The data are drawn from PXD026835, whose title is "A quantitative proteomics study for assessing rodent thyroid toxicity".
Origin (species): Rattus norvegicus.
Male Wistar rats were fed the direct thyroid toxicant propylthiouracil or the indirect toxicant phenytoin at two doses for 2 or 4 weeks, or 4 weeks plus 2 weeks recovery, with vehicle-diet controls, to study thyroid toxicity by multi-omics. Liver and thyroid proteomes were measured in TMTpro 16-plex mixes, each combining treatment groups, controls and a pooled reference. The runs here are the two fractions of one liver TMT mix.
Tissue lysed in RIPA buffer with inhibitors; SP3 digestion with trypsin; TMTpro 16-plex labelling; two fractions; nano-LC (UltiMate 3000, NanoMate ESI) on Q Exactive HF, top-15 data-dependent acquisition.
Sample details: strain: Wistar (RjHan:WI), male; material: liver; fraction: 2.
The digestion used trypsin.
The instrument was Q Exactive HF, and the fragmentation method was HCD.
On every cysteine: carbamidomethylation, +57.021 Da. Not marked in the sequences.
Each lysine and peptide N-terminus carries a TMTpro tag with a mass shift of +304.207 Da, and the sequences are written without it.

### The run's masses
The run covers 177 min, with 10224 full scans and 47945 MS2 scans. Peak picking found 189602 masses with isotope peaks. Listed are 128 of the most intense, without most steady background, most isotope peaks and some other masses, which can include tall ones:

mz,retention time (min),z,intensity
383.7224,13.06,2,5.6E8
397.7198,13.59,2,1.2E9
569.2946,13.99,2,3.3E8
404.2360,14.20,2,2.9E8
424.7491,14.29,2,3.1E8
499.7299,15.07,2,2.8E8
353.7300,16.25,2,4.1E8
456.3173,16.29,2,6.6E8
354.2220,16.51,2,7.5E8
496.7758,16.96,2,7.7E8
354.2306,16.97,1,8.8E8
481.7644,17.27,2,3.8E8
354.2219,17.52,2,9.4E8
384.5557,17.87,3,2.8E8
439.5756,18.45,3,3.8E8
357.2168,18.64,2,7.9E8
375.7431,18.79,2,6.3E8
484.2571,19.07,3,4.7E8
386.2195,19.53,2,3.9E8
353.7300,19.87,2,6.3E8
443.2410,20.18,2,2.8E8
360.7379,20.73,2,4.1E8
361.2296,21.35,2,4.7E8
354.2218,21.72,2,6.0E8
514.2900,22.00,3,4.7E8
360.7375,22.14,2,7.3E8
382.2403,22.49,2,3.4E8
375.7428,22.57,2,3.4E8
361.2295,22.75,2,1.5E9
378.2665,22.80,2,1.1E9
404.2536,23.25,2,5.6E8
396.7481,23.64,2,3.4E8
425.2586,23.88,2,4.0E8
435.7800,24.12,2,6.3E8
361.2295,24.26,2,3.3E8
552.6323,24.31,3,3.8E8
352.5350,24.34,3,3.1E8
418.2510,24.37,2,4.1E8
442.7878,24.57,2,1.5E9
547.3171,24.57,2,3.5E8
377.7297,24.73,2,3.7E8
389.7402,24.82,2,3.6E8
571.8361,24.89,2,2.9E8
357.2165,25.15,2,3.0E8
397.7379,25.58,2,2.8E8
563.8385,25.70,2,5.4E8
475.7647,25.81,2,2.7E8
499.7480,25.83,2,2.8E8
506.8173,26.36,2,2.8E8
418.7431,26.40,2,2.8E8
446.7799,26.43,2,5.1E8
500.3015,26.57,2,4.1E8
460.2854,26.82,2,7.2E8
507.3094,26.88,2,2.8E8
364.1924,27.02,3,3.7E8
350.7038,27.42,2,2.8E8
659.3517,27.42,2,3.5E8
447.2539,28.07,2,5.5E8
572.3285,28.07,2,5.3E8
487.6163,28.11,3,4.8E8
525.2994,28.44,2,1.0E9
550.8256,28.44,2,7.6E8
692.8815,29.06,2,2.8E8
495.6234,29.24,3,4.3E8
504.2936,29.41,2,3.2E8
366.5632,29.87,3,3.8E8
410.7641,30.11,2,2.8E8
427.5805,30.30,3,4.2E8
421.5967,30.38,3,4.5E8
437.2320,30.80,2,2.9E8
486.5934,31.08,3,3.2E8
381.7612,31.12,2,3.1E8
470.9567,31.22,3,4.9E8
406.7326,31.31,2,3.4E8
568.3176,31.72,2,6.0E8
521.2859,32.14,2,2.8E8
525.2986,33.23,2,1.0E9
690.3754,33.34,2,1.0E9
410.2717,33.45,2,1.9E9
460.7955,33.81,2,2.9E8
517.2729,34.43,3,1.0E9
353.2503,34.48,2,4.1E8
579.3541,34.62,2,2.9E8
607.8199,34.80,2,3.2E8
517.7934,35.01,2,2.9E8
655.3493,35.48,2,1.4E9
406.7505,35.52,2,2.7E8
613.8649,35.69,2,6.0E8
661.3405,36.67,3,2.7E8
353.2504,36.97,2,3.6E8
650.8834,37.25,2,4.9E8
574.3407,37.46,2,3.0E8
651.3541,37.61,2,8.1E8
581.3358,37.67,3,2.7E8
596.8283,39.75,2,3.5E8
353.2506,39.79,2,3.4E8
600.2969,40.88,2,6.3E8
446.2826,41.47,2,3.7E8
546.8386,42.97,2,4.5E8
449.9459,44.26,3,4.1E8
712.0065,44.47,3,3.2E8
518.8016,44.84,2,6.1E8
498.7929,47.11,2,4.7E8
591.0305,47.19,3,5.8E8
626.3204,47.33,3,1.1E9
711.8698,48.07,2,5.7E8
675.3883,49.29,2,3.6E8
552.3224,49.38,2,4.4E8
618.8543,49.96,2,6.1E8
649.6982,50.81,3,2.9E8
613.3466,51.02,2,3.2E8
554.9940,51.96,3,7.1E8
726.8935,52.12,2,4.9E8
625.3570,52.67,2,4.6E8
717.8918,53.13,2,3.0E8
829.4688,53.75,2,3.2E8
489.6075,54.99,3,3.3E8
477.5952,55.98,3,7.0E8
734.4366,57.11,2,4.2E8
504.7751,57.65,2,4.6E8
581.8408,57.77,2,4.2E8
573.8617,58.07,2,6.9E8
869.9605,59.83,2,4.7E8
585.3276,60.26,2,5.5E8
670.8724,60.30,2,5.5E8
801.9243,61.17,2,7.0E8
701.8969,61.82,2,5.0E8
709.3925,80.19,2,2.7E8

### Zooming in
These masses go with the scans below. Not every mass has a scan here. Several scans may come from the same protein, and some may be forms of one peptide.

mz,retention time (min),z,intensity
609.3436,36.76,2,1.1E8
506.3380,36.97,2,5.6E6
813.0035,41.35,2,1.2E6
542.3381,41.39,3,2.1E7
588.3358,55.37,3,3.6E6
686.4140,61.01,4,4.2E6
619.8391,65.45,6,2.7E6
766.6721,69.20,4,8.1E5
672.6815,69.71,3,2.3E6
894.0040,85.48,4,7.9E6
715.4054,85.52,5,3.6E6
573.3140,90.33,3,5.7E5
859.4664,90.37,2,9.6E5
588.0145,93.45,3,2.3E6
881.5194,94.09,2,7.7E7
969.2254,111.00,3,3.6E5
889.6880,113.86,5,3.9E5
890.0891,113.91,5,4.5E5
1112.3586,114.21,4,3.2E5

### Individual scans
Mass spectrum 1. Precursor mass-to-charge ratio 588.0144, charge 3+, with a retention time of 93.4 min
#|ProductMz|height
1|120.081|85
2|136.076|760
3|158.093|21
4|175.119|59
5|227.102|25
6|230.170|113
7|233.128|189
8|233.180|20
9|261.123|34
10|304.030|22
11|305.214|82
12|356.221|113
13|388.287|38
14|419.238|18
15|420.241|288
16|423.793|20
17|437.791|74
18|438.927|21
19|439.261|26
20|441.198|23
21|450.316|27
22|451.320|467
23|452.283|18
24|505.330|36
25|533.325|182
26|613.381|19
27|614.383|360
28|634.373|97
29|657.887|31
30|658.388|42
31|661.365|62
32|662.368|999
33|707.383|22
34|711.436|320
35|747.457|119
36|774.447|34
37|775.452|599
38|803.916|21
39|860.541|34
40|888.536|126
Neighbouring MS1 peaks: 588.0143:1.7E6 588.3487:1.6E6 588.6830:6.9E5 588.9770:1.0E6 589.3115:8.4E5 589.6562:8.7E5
Interpretation: DIELLYPYK
Estimated probability: 99%
Peak labels: 451.320 y(1); 614.383 y(2); 711.436 y(3); 356.221 y(3)++; 420.241 b(1); 533.325 b(2); 662.368 b(3); 775.452 b(4); 888.536 b(5); 505.330 a(2); 634.373 a(3); 747.457 a(4); 860.541 a(5); 233.128 int. YP-CO; 261.123 int. YP; 136.076 imm(Y); 305.214 whole tag

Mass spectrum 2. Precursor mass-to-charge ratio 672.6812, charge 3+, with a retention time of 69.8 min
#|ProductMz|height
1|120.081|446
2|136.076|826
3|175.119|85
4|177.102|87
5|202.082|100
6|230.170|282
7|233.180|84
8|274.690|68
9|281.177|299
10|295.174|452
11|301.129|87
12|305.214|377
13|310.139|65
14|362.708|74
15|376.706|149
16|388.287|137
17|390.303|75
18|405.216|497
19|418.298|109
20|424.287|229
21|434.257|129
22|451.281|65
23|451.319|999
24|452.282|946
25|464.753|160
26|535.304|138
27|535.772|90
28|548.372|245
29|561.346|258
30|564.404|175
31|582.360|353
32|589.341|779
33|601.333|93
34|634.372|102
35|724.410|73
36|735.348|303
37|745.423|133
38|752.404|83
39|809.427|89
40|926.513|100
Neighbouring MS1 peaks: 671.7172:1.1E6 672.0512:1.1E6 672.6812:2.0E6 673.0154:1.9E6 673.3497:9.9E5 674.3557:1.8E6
Interpretation: FHYGFNSNYMK
Estimated probability: 99%
Peak labels: 451.319 y(1); 582.360 y(2); 745.423 y(3); 452.282 b(1); 589.341 b(2); 295.174 b(2)++; 752.404 b(3); 376.706 b(3)++; 809.427 b(4); 405.216 b(4)++; 535.772 b(6)++; 424.287 a(1); 561.346 a(2); 724.410 a(3); 202.082 int. NS; 301.129 int. HY; 120.081 imm(F); 136.076 imm(Y); 305.214 whole tag

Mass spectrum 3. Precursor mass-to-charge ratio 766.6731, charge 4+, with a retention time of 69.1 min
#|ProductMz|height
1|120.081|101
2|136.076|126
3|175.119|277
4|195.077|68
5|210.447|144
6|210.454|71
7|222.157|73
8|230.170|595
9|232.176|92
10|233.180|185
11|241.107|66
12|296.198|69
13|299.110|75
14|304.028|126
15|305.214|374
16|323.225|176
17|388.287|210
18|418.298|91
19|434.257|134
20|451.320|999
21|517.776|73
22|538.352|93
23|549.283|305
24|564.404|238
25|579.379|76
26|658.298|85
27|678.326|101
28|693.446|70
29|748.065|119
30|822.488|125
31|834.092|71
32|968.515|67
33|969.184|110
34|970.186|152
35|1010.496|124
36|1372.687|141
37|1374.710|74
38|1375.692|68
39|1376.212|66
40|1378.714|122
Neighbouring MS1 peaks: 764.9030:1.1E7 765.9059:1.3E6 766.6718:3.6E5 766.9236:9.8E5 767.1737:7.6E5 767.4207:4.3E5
Interpretation: EDESIRPFKVETSDEEIK
Estimated probability: 90%
Peak labels: 451.320 y(1); 564.404 y(2); 693.446 y(3); 822.488 y(4); 434.257 b(1); 549.283 b(2); 678.326 b(3); 517.776 b(6)++; 748.065 b(14)+++; 834.092 b(16)+++; 120.081 imm(F); 305.214 whole tag

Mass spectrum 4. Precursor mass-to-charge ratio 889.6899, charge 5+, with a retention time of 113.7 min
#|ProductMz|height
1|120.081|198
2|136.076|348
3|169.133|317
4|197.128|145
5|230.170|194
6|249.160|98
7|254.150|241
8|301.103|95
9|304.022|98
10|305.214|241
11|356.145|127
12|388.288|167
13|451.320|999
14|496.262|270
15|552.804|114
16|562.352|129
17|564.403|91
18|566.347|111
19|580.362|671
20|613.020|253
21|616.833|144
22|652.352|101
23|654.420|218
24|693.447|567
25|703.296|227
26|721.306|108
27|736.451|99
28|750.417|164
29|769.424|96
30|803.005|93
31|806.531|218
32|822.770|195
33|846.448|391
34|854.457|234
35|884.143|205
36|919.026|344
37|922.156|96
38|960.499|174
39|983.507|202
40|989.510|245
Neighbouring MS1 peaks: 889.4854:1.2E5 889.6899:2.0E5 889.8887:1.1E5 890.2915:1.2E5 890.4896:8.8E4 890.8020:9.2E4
Interpretation: ESGYLHIQATKPDTVGCALNDSPVGLAAYILEK as its M+1 isotope
Estimated probability: 98%
Peak labels: 451.320 y(1); 580.362 y(2); 693.447 y(3); 806.531 y(4); 854.457 b(5); 496.262 b(6)++; 552.804 b(7)++; 616.833 b(8)++; 652.352 b(9)++; 919.026 b(11)++; 613.020 b(11)+++; 750.417 b(15)+++; 769.424 b(16)+++; 822.770 b(17)+++; 846.448 b(18)+++; 884.143 b(19)+++; 922.156 b(20)+++; 960.499 b(21)+++; 989.510 b(22)+++; 562.352 y(2)-H2O; 169.133 int. PV-CO; 197.128 int. PV; 254.150 int. PVG; 136.076 imm(Y); 305.214 whole tag

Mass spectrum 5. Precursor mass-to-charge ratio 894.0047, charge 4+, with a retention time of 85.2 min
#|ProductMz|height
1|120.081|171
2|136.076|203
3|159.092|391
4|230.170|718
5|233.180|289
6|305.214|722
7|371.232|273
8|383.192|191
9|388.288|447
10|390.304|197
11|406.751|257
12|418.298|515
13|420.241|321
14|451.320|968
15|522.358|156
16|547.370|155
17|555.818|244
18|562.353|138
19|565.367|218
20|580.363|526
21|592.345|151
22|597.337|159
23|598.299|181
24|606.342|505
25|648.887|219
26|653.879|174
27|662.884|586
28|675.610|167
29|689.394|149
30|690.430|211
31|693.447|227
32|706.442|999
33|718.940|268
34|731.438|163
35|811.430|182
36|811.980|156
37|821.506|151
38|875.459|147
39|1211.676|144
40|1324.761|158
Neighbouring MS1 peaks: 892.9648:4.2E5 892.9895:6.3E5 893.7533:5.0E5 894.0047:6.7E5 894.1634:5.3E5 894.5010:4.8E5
Interpretation: DKEETLPLGDGWWGPGSKPSAK as its M+1 isotope
Estimated probability: 90%
Peak labels: 451.320 y(1); 522.358 y(2); 706.442 y(4); 690.430 y(8)++; 718.940 y(9)++; 811.980 y(10)++; 420.241 b(1); 555.818 b(4)++; 1211.676 b(5); 606.342 b(5)++; 1324.761 b(6); 662.884 b(6)++; 597.337 b(5)-H2O++; 653.879 b(6)-H2O++; 383.192 int. PLGD; 562.353 int. KE; 159.092 imm(W); 305.214 whole tag

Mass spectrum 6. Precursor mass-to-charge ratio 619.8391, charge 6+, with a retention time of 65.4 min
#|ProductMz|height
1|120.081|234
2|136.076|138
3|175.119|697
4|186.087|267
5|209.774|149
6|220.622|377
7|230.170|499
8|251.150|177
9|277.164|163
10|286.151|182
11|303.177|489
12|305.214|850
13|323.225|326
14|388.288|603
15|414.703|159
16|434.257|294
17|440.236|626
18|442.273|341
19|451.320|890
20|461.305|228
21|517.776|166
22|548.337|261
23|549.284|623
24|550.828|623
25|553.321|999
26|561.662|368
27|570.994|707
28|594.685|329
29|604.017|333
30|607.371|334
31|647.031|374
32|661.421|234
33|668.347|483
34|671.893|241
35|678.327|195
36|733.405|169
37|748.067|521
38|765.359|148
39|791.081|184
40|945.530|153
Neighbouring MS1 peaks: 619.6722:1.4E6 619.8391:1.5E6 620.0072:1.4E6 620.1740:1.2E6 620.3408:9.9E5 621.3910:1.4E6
Interpretation: EDESIRPFKVETSDEEIKDLHQR as its M+1 isotope
Estimated probability: 99%
Peak labels: 175.119 y(1); 303.177 y(2); 440.236 y(3); 220.622 y(3)++; 553.321 y(4); 277.164 y(4)++; 668.347 y(5); 550.828 y(6)++; 607.371 y(7)++; 671.893 y(8)++; 434.257 b(1); 549.284 b(2); 678.327 b(3); 765.359 b(4); 517.776 b(6)++; 570.994 b(9)+++; 604.017 b(10)+++; 647.031 b(11)+++; 748.067 b(14)+++; 791.081 b(15)+++; 286.151 y(2)-NH3; 251.150 int. LH; 548.337 int. KD; 661.421 int. KVE; 120.081 imm(F); 305.214 whole tag

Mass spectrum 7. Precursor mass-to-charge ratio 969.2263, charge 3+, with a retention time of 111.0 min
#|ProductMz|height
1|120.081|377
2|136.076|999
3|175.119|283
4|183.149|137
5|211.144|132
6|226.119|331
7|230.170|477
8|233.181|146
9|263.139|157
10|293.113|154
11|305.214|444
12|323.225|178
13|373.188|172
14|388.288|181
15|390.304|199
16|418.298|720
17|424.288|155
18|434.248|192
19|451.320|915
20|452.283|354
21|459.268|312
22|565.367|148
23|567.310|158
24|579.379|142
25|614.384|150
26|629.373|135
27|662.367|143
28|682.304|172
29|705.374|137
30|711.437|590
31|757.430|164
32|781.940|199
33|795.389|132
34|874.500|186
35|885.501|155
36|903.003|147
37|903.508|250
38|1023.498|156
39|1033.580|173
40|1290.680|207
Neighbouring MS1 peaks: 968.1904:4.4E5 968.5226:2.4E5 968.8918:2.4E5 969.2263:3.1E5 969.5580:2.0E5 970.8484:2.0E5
Interpretation: FLGYTEKDIELLYPYK as its M+1 isotope
Estimated probability: 99%
Peak labels: 451.320 y(1); 614.384 y(2); 711.437 y(3); 874.500 y(4); 452.283 b(1); 565.367 b(2); 781.940 b(8)++; 903.003 b(10)++; 424.288 a(1); 120.081 imm(F); 136.076 imm(Y); 305.214 whole tag; 903.508 b(10)++ isotope

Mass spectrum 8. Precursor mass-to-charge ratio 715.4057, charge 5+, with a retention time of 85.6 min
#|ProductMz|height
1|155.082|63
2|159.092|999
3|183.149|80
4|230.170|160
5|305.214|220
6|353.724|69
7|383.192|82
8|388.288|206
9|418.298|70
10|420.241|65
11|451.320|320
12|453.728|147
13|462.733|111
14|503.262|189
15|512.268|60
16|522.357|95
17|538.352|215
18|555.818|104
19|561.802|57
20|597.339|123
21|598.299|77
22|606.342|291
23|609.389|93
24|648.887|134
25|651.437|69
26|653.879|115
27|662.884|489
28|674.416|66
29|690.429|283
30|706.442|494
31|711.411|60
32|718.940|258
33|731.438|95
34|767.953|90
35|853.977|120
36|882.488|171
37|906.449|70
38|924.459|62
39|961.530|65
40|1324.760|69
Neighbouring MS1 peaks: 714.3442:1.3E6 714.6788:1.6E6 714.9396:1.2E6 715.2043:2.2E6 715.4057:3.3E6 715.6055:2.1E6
Interpretation: DKEETLPLGDGWWGPGSKPSAK as its M+1 isotope
Estimated probability: 99%
Peak labels: 451.320 y(1); 522.357 y(2); 609.389 y(3); 706.442 y(4); 353.724 y(4)++; 690.429 y(8)++; 718.940 y(9)++; 420.241 b(1); 555.818 b(4)++; 606.342 b(5)++; 1324.760 b(6); 662.884 b(6)++; 711.411 b(7)++; 767.953 b(8)++; 853.977 b(10)++; 882.488 b(11)++; 597.339 b(5)-H2O++; 653.879 b(6)-H2O++; 155.082 int. GP; 383.192 int. PLGD; 674.416 int. PGSK; 159.092 imm(W); 305.214 whole tag

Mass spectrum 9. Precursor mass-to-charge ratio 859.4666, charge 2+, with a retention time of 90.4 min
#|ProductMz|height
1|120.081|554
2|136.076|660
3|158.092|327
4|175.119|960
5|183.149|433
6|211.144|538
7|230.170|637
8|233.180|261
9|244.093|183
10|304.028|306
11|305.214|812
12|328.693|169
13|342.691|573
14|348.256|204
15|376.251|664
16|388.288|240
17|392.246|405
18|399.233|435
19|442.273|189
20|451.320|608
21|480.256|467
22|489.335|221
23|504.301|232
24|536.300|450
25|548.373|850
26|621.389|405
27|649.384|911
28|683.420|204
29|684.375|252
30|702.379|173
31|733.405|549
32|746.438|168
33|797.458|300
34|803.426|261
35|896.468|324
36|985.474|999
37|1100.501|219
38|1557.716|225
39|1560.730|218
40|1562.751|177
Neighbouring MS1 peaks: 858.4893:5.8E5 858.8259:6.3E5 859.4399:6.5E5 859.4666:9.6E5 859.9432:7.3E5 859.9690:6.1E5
Interpretation: SFYTMTPLLGQR
Estimated probability: 90%
Peak labels: 175.119 y(1); 683.420 y(6); 392.246 b(1); 702.379 b(3); 803.426 b(4); 158.092 y(1)-NH3; 684.375 b(3)-H2O; 120.081 imm(F); 136.076 imm(Y); 305.214 whole tag
Probable co-eluting peptide: AIEDYVNEFSAR/2 at m/z 859.44, with 480.256 y(4); 489.335 b(2); 733.405 b(4); 896.468 b(5); 985.474 y(8); 1100.501 y(9)

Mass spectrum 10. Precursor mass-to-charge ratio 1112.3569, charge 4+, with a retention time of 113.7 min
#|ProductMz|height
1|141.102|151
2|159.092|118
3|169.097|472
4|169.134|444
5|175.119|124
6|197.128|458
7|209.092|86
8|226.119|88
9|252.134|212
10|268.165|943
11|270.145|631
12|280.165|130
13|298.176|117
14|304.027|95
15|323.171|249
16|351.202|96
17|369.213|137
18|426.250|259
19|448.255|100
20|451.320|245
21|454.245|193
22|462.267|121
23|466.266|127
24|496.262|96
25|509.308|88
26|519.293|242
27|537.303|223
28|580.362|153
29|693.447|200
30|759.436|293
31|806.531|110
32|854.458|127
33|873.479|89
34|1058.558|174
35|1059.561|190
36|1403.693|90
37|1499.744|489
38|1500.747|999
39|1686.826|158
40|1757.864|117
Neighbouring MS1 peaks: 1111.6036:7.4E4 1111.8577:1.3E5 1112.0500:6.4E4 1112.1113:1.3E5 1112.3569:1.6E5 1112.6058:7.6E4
Interpretation: ESGYLHIQATKPDTVGCALNDSPVGLAAYILEK as its M+3 isotope
Estimated probability: 35%
Other contenders: ESGYLHIQATKPDTVGCALN(deam)DSPVGLAAYILEK as its M+2 isotope, 20%; ESGYLHIQ(deam)ATKPDTVGCALNDSPVGLAAYILEK as its M+2 isotope, 5%
A deamidated peptide is hard to tell from a heavier isotope of the unmodified one.
Peak labels under the best match: 451.320 y(1); 580.362 y(2); 693.447 y(3); 806.531 y(4); 854.458 b(5); 496.262 b(6)++

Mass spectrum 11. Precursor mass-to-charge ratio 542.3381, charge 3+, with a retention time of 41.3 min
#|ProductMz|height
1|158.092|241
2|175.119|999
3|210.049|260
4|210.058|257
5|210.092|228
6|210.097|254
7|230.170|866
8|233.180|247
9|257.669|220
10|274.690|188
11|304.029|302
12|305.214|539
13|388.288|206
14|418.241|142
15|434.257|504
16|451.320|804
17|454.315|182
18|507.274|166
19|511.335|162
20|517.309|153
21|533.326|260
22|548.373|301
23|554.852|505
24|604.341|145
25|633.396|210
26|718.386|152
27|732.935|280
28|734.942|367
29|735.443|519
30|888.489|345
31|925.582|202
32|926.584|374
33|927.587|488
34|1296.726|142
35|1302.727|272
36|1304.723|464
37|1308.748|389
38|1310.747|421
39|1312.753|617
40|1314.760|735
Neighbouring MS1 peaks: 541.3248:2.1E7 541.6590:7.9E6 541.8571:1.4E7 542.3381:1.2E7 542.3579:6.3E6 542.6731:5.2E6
Interpretation: KGLNSVATAR
Estimated probability: 99%
Peak labels: 175.119 y(1); 418.241 y(4); 517.309 y(5); 604.341 y(6); 718.386 y(7); 888.489 y(9); 454.315 b(3)++; 511.335 b(4)++; 554.852 b(5)++; 158.092 y(1)-NH3; 305.214 whole tag

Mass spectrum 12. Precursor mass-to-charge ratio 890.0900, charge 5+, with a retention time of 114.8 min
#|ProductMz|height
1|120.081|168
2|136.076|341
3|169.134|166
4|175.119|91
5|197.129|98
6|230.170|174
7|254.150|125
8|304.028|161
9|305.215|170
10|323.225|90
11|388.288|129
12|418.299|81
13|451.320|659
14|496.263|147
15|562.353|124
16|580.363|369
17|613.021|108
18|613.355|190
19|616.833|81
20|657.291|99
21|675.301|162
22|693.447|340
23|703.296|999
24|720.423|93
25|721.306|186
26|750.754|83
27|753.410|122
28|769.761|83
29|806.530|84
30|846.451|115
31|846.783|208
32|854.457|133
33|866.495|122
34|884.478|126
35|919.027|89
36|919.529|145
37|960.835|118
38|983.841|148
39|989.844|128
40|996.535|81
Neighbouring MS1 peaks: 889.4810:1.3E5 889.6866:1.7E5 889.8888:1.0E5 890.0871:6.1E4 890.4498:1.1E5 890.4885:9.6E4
Interpretation: ESGYLHIQATKPDTVGCALNDSPVGLAAYILEK as its M+3 isotope
Estimated probability: 90%
Peak labels: 451.320 y(1); 580.363 y(2); 693.447 y(3); 806.530 y(4); 854.457 b(5); 496.263 b(6)++; 616.833 b(8)++; 919.027 b(11)++; 613.021 b(11)+++; 846.451 b(18)+++; 562.353 y(2)-H2O; 254.150 int. PVG; 136.076 imm(Y); 305.215 whole tag; 613.355 b(11)+++ isotope; 846.783 b(18)+++ isotope; 919.529 b(11)++ isotope

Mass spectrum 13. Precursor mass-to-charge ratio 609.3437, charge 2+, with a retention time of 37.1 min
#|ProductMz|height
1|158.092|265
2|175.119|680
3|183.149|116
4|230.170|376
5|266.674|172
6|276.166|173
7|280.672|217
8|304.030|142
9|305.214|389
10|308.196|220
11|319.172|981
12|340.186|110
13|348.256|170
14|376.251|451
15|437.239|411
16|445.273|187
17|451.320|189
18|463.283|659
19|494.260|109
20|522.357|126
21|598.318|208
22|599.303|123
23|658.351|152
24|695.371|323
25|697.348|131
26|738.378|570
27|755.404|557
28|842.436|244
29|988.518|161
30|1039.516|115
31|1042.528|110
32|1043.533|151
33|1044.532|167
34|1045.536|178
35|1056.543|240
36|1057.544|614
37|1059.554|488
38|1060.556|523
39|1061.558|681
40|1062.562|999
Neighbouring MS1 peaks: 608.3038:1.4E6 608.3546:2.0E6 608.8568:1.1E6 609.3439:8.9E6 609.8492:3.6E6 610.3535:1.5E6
Interpretation: ASPPLEGSR
Estimated probability: 99%
Peak labels: 175.119 y(1); 319.172 y(3); 658.351 y(6); 755.404 y(7); 842.436 y(8); 376.251 b(1); 463.283 b(2); 158.092 y(1)-NH3; 738.378 y(7)-NH3; 445.273 b(2)-H2O; 348.256 a(1); 308.196 int. PPL; 340.186 int. PLE; 437.239 int. PPLE; 494.260 int. PPLEG; 305.214 whole tag

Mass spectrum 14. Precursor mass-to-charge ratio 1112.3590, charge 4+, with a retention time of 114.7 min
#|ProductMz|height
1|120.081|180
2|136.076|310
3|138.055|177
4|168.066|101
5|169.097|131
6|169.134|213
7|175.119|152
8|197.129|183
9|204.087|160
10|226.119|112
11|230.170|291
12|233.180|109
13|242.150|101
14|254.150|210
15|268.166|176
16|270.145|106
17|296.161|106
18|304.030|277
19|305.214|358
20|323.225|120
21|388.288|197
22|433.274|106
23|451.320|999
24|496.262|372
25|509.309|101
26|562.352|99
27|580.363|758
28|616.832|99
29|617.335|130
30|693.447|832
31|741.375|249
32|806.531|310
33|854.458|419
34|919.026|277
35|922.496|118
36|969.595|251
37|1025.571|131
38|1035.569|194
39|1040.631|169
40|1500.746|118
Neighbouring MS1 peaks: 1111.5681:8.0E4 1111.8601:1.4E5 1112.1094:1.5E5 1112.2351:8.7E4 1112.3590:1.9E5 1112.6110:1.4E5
Interpretation: ESGYLHIQATKPDTVGCALNDSPVGLAAYILEK as its M+3 isotope
Estimated probability: 85%
Peak labels: 451.320 y(1); 580.363 y(2); 693.447 y(3); 806.531 y(4); 969.595 y(5); 1040.631 y(6); 741.375 b(4); 854.458 b(5); 496.262 b(6)++; 616.832 b(8)++; 919.026 b(11)++; 562.352 y(2)-H2O; 169.134 int. PV-CO; 197.129 int. PV; 242.150 int. IQ; 254.150 int. PVG; 509.309 int. PVGLAA; 136.076 imm(Y); 305.214 whole tag; 617.335 b(8)++ isotope

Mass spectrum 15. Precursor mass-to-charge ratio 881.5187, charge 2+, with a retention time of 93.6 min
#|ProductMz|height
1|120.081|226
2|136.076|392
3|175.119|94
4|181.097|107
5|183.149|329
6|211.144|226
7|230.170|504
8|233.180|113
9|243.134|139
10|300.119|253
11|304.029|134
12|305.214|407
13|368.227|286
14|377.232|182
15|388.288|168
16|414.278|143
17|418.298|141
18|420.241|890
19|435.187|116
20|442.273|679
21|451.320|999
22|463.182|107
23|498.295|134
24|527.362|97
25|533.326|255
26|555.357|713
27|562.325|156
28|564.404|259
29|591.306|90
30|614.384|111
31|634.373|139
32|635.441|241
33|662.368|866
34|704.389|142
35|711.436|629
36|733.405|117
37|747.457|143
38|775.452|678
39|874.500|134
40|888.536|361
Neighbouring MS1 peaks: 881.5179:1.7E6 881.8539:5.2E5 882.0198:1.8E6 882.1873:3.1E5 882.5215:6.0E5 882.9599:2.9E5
Same neutral mass as scan 1, in a different charge state and at about the same time. Shared peaks include scan 1's b(1), b(2), b(3), b(4), b(5), y(1), y(2) and y(3).
Interpretation: DIELLYPYK
Estimated probability: 99%
Peak labels: 451.320 y(1); 614.384 y(2); 711.436 y(3); 874.500 y(4); 420.241 b(1); 533.326 b(2); 662.368 b(3); 775.452 b(4); 888.536 b(5); 634.373 a(3); 747.457 a(4); 243.134 int. IE; 136.076 imm(Y); 305.214 whole tag

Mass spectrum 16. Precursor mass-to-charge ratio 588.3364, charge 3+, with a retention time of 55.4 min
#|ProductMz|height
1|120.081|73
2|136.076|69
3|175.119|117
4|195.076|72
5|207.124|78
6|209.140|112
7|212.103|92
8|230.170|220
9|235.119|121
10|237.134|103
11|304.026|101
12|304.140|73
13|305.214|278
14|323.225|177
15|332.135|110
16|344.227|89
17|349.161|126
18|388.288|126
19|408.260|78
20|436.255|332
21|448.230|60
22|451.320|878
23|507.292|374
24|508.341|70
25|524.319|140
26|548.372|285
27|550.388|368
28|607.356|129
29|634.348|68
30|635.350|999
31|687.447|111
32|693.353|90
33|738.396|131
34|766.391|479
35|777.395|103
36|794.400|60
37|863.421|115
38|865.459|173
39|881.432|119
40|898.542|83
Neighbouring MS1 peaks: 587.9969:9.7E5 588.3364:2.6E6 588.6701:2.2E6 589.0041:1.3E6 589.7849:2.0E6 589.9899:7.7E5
Interpretation: MAQMVPNHVK
Estimated probability: 99%
Peak labels: 451.320 y(1); 550.388 y(2); 687.447 y(3); 344.227 y(3)++; 898.542 y(5); 436.255 b(1); 507.292 b(2); 635.350 b(3); 766.391 b(4); 865.459 b(5); 408.260 a(1); 607.356 a(3); 738.396 a(4); 209.140 int. HV-CO; 212.103 int. PN; 237.134 int. HV; 349.161 int. PNH; 448.230 int. VPNH; 305.214 whole tag

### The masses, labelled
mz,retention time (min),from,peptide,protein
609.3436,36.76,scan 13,ASPPLEGSR,Ephx1
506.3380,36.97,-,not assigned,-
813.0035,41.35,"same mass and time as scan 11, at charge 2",KGLNSVATAR,Ephx1
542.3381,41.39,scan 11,KGLNSVATAR,Ephx1
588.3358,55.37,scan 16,MAQMVPNHVK,Ephx1
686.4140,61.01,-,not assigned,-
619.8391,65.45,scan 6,EDESIRPFKVETSDEEIKDLHQR as its M+1 isotope,Ephx1
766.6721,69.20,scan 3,EDESIRPFKVETSDEEIK,Ephx1
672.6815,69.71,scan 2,FHYGFNSNYMK,Ephx1
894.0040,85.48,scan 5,DKEETLPLGDGWWGPGSKPSAK as its M+1 isotope,Ephx1
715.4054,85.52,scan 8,DKEETLPLGDGWWGPGSKPSAK as its M+1 isotope,Ephx1
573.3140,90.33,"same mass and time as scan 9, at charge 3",SFYTMTPLLGQR,Ephx1
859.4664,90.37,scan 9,SFYTMTPLLGQR,Ephx1
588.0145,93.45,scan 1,DIELLYPYK,Ephx1
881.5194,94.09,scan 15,DIELLYPYK,Ephx1
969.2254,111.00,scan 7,FLGYTEKDIELLYPYK as its M+1 isotope,Ephx1
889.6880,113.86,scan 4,ESGYLHIQATKPDTVGCALNDSPVGLAAYILEK as its M+1 isotope,Ephx1
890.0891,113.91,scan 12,ESGYLHIQATKPDTVGCALNDSPVGLAAYILEK as its M+3 isotope,Ephx1
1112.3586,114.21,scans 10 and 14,ESGYLHIQATKPDTVGCALNDSPVGLAAYILEK as its M+3 isotope,Ephx1

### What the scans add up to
- Scans 1, 2, 3, 4, 5, 6, 7, 8, 9, 11, 12, 13, 14, 15 and 16: 11 peptides of Epoxide hydrolase 1 (Ephx1, P07687). These scans cover residues 22-66, 72-91, 197-206, 235-244, 256-267, 271-286 and 296-328 of its 455 residues. Scan 10 may belong here too.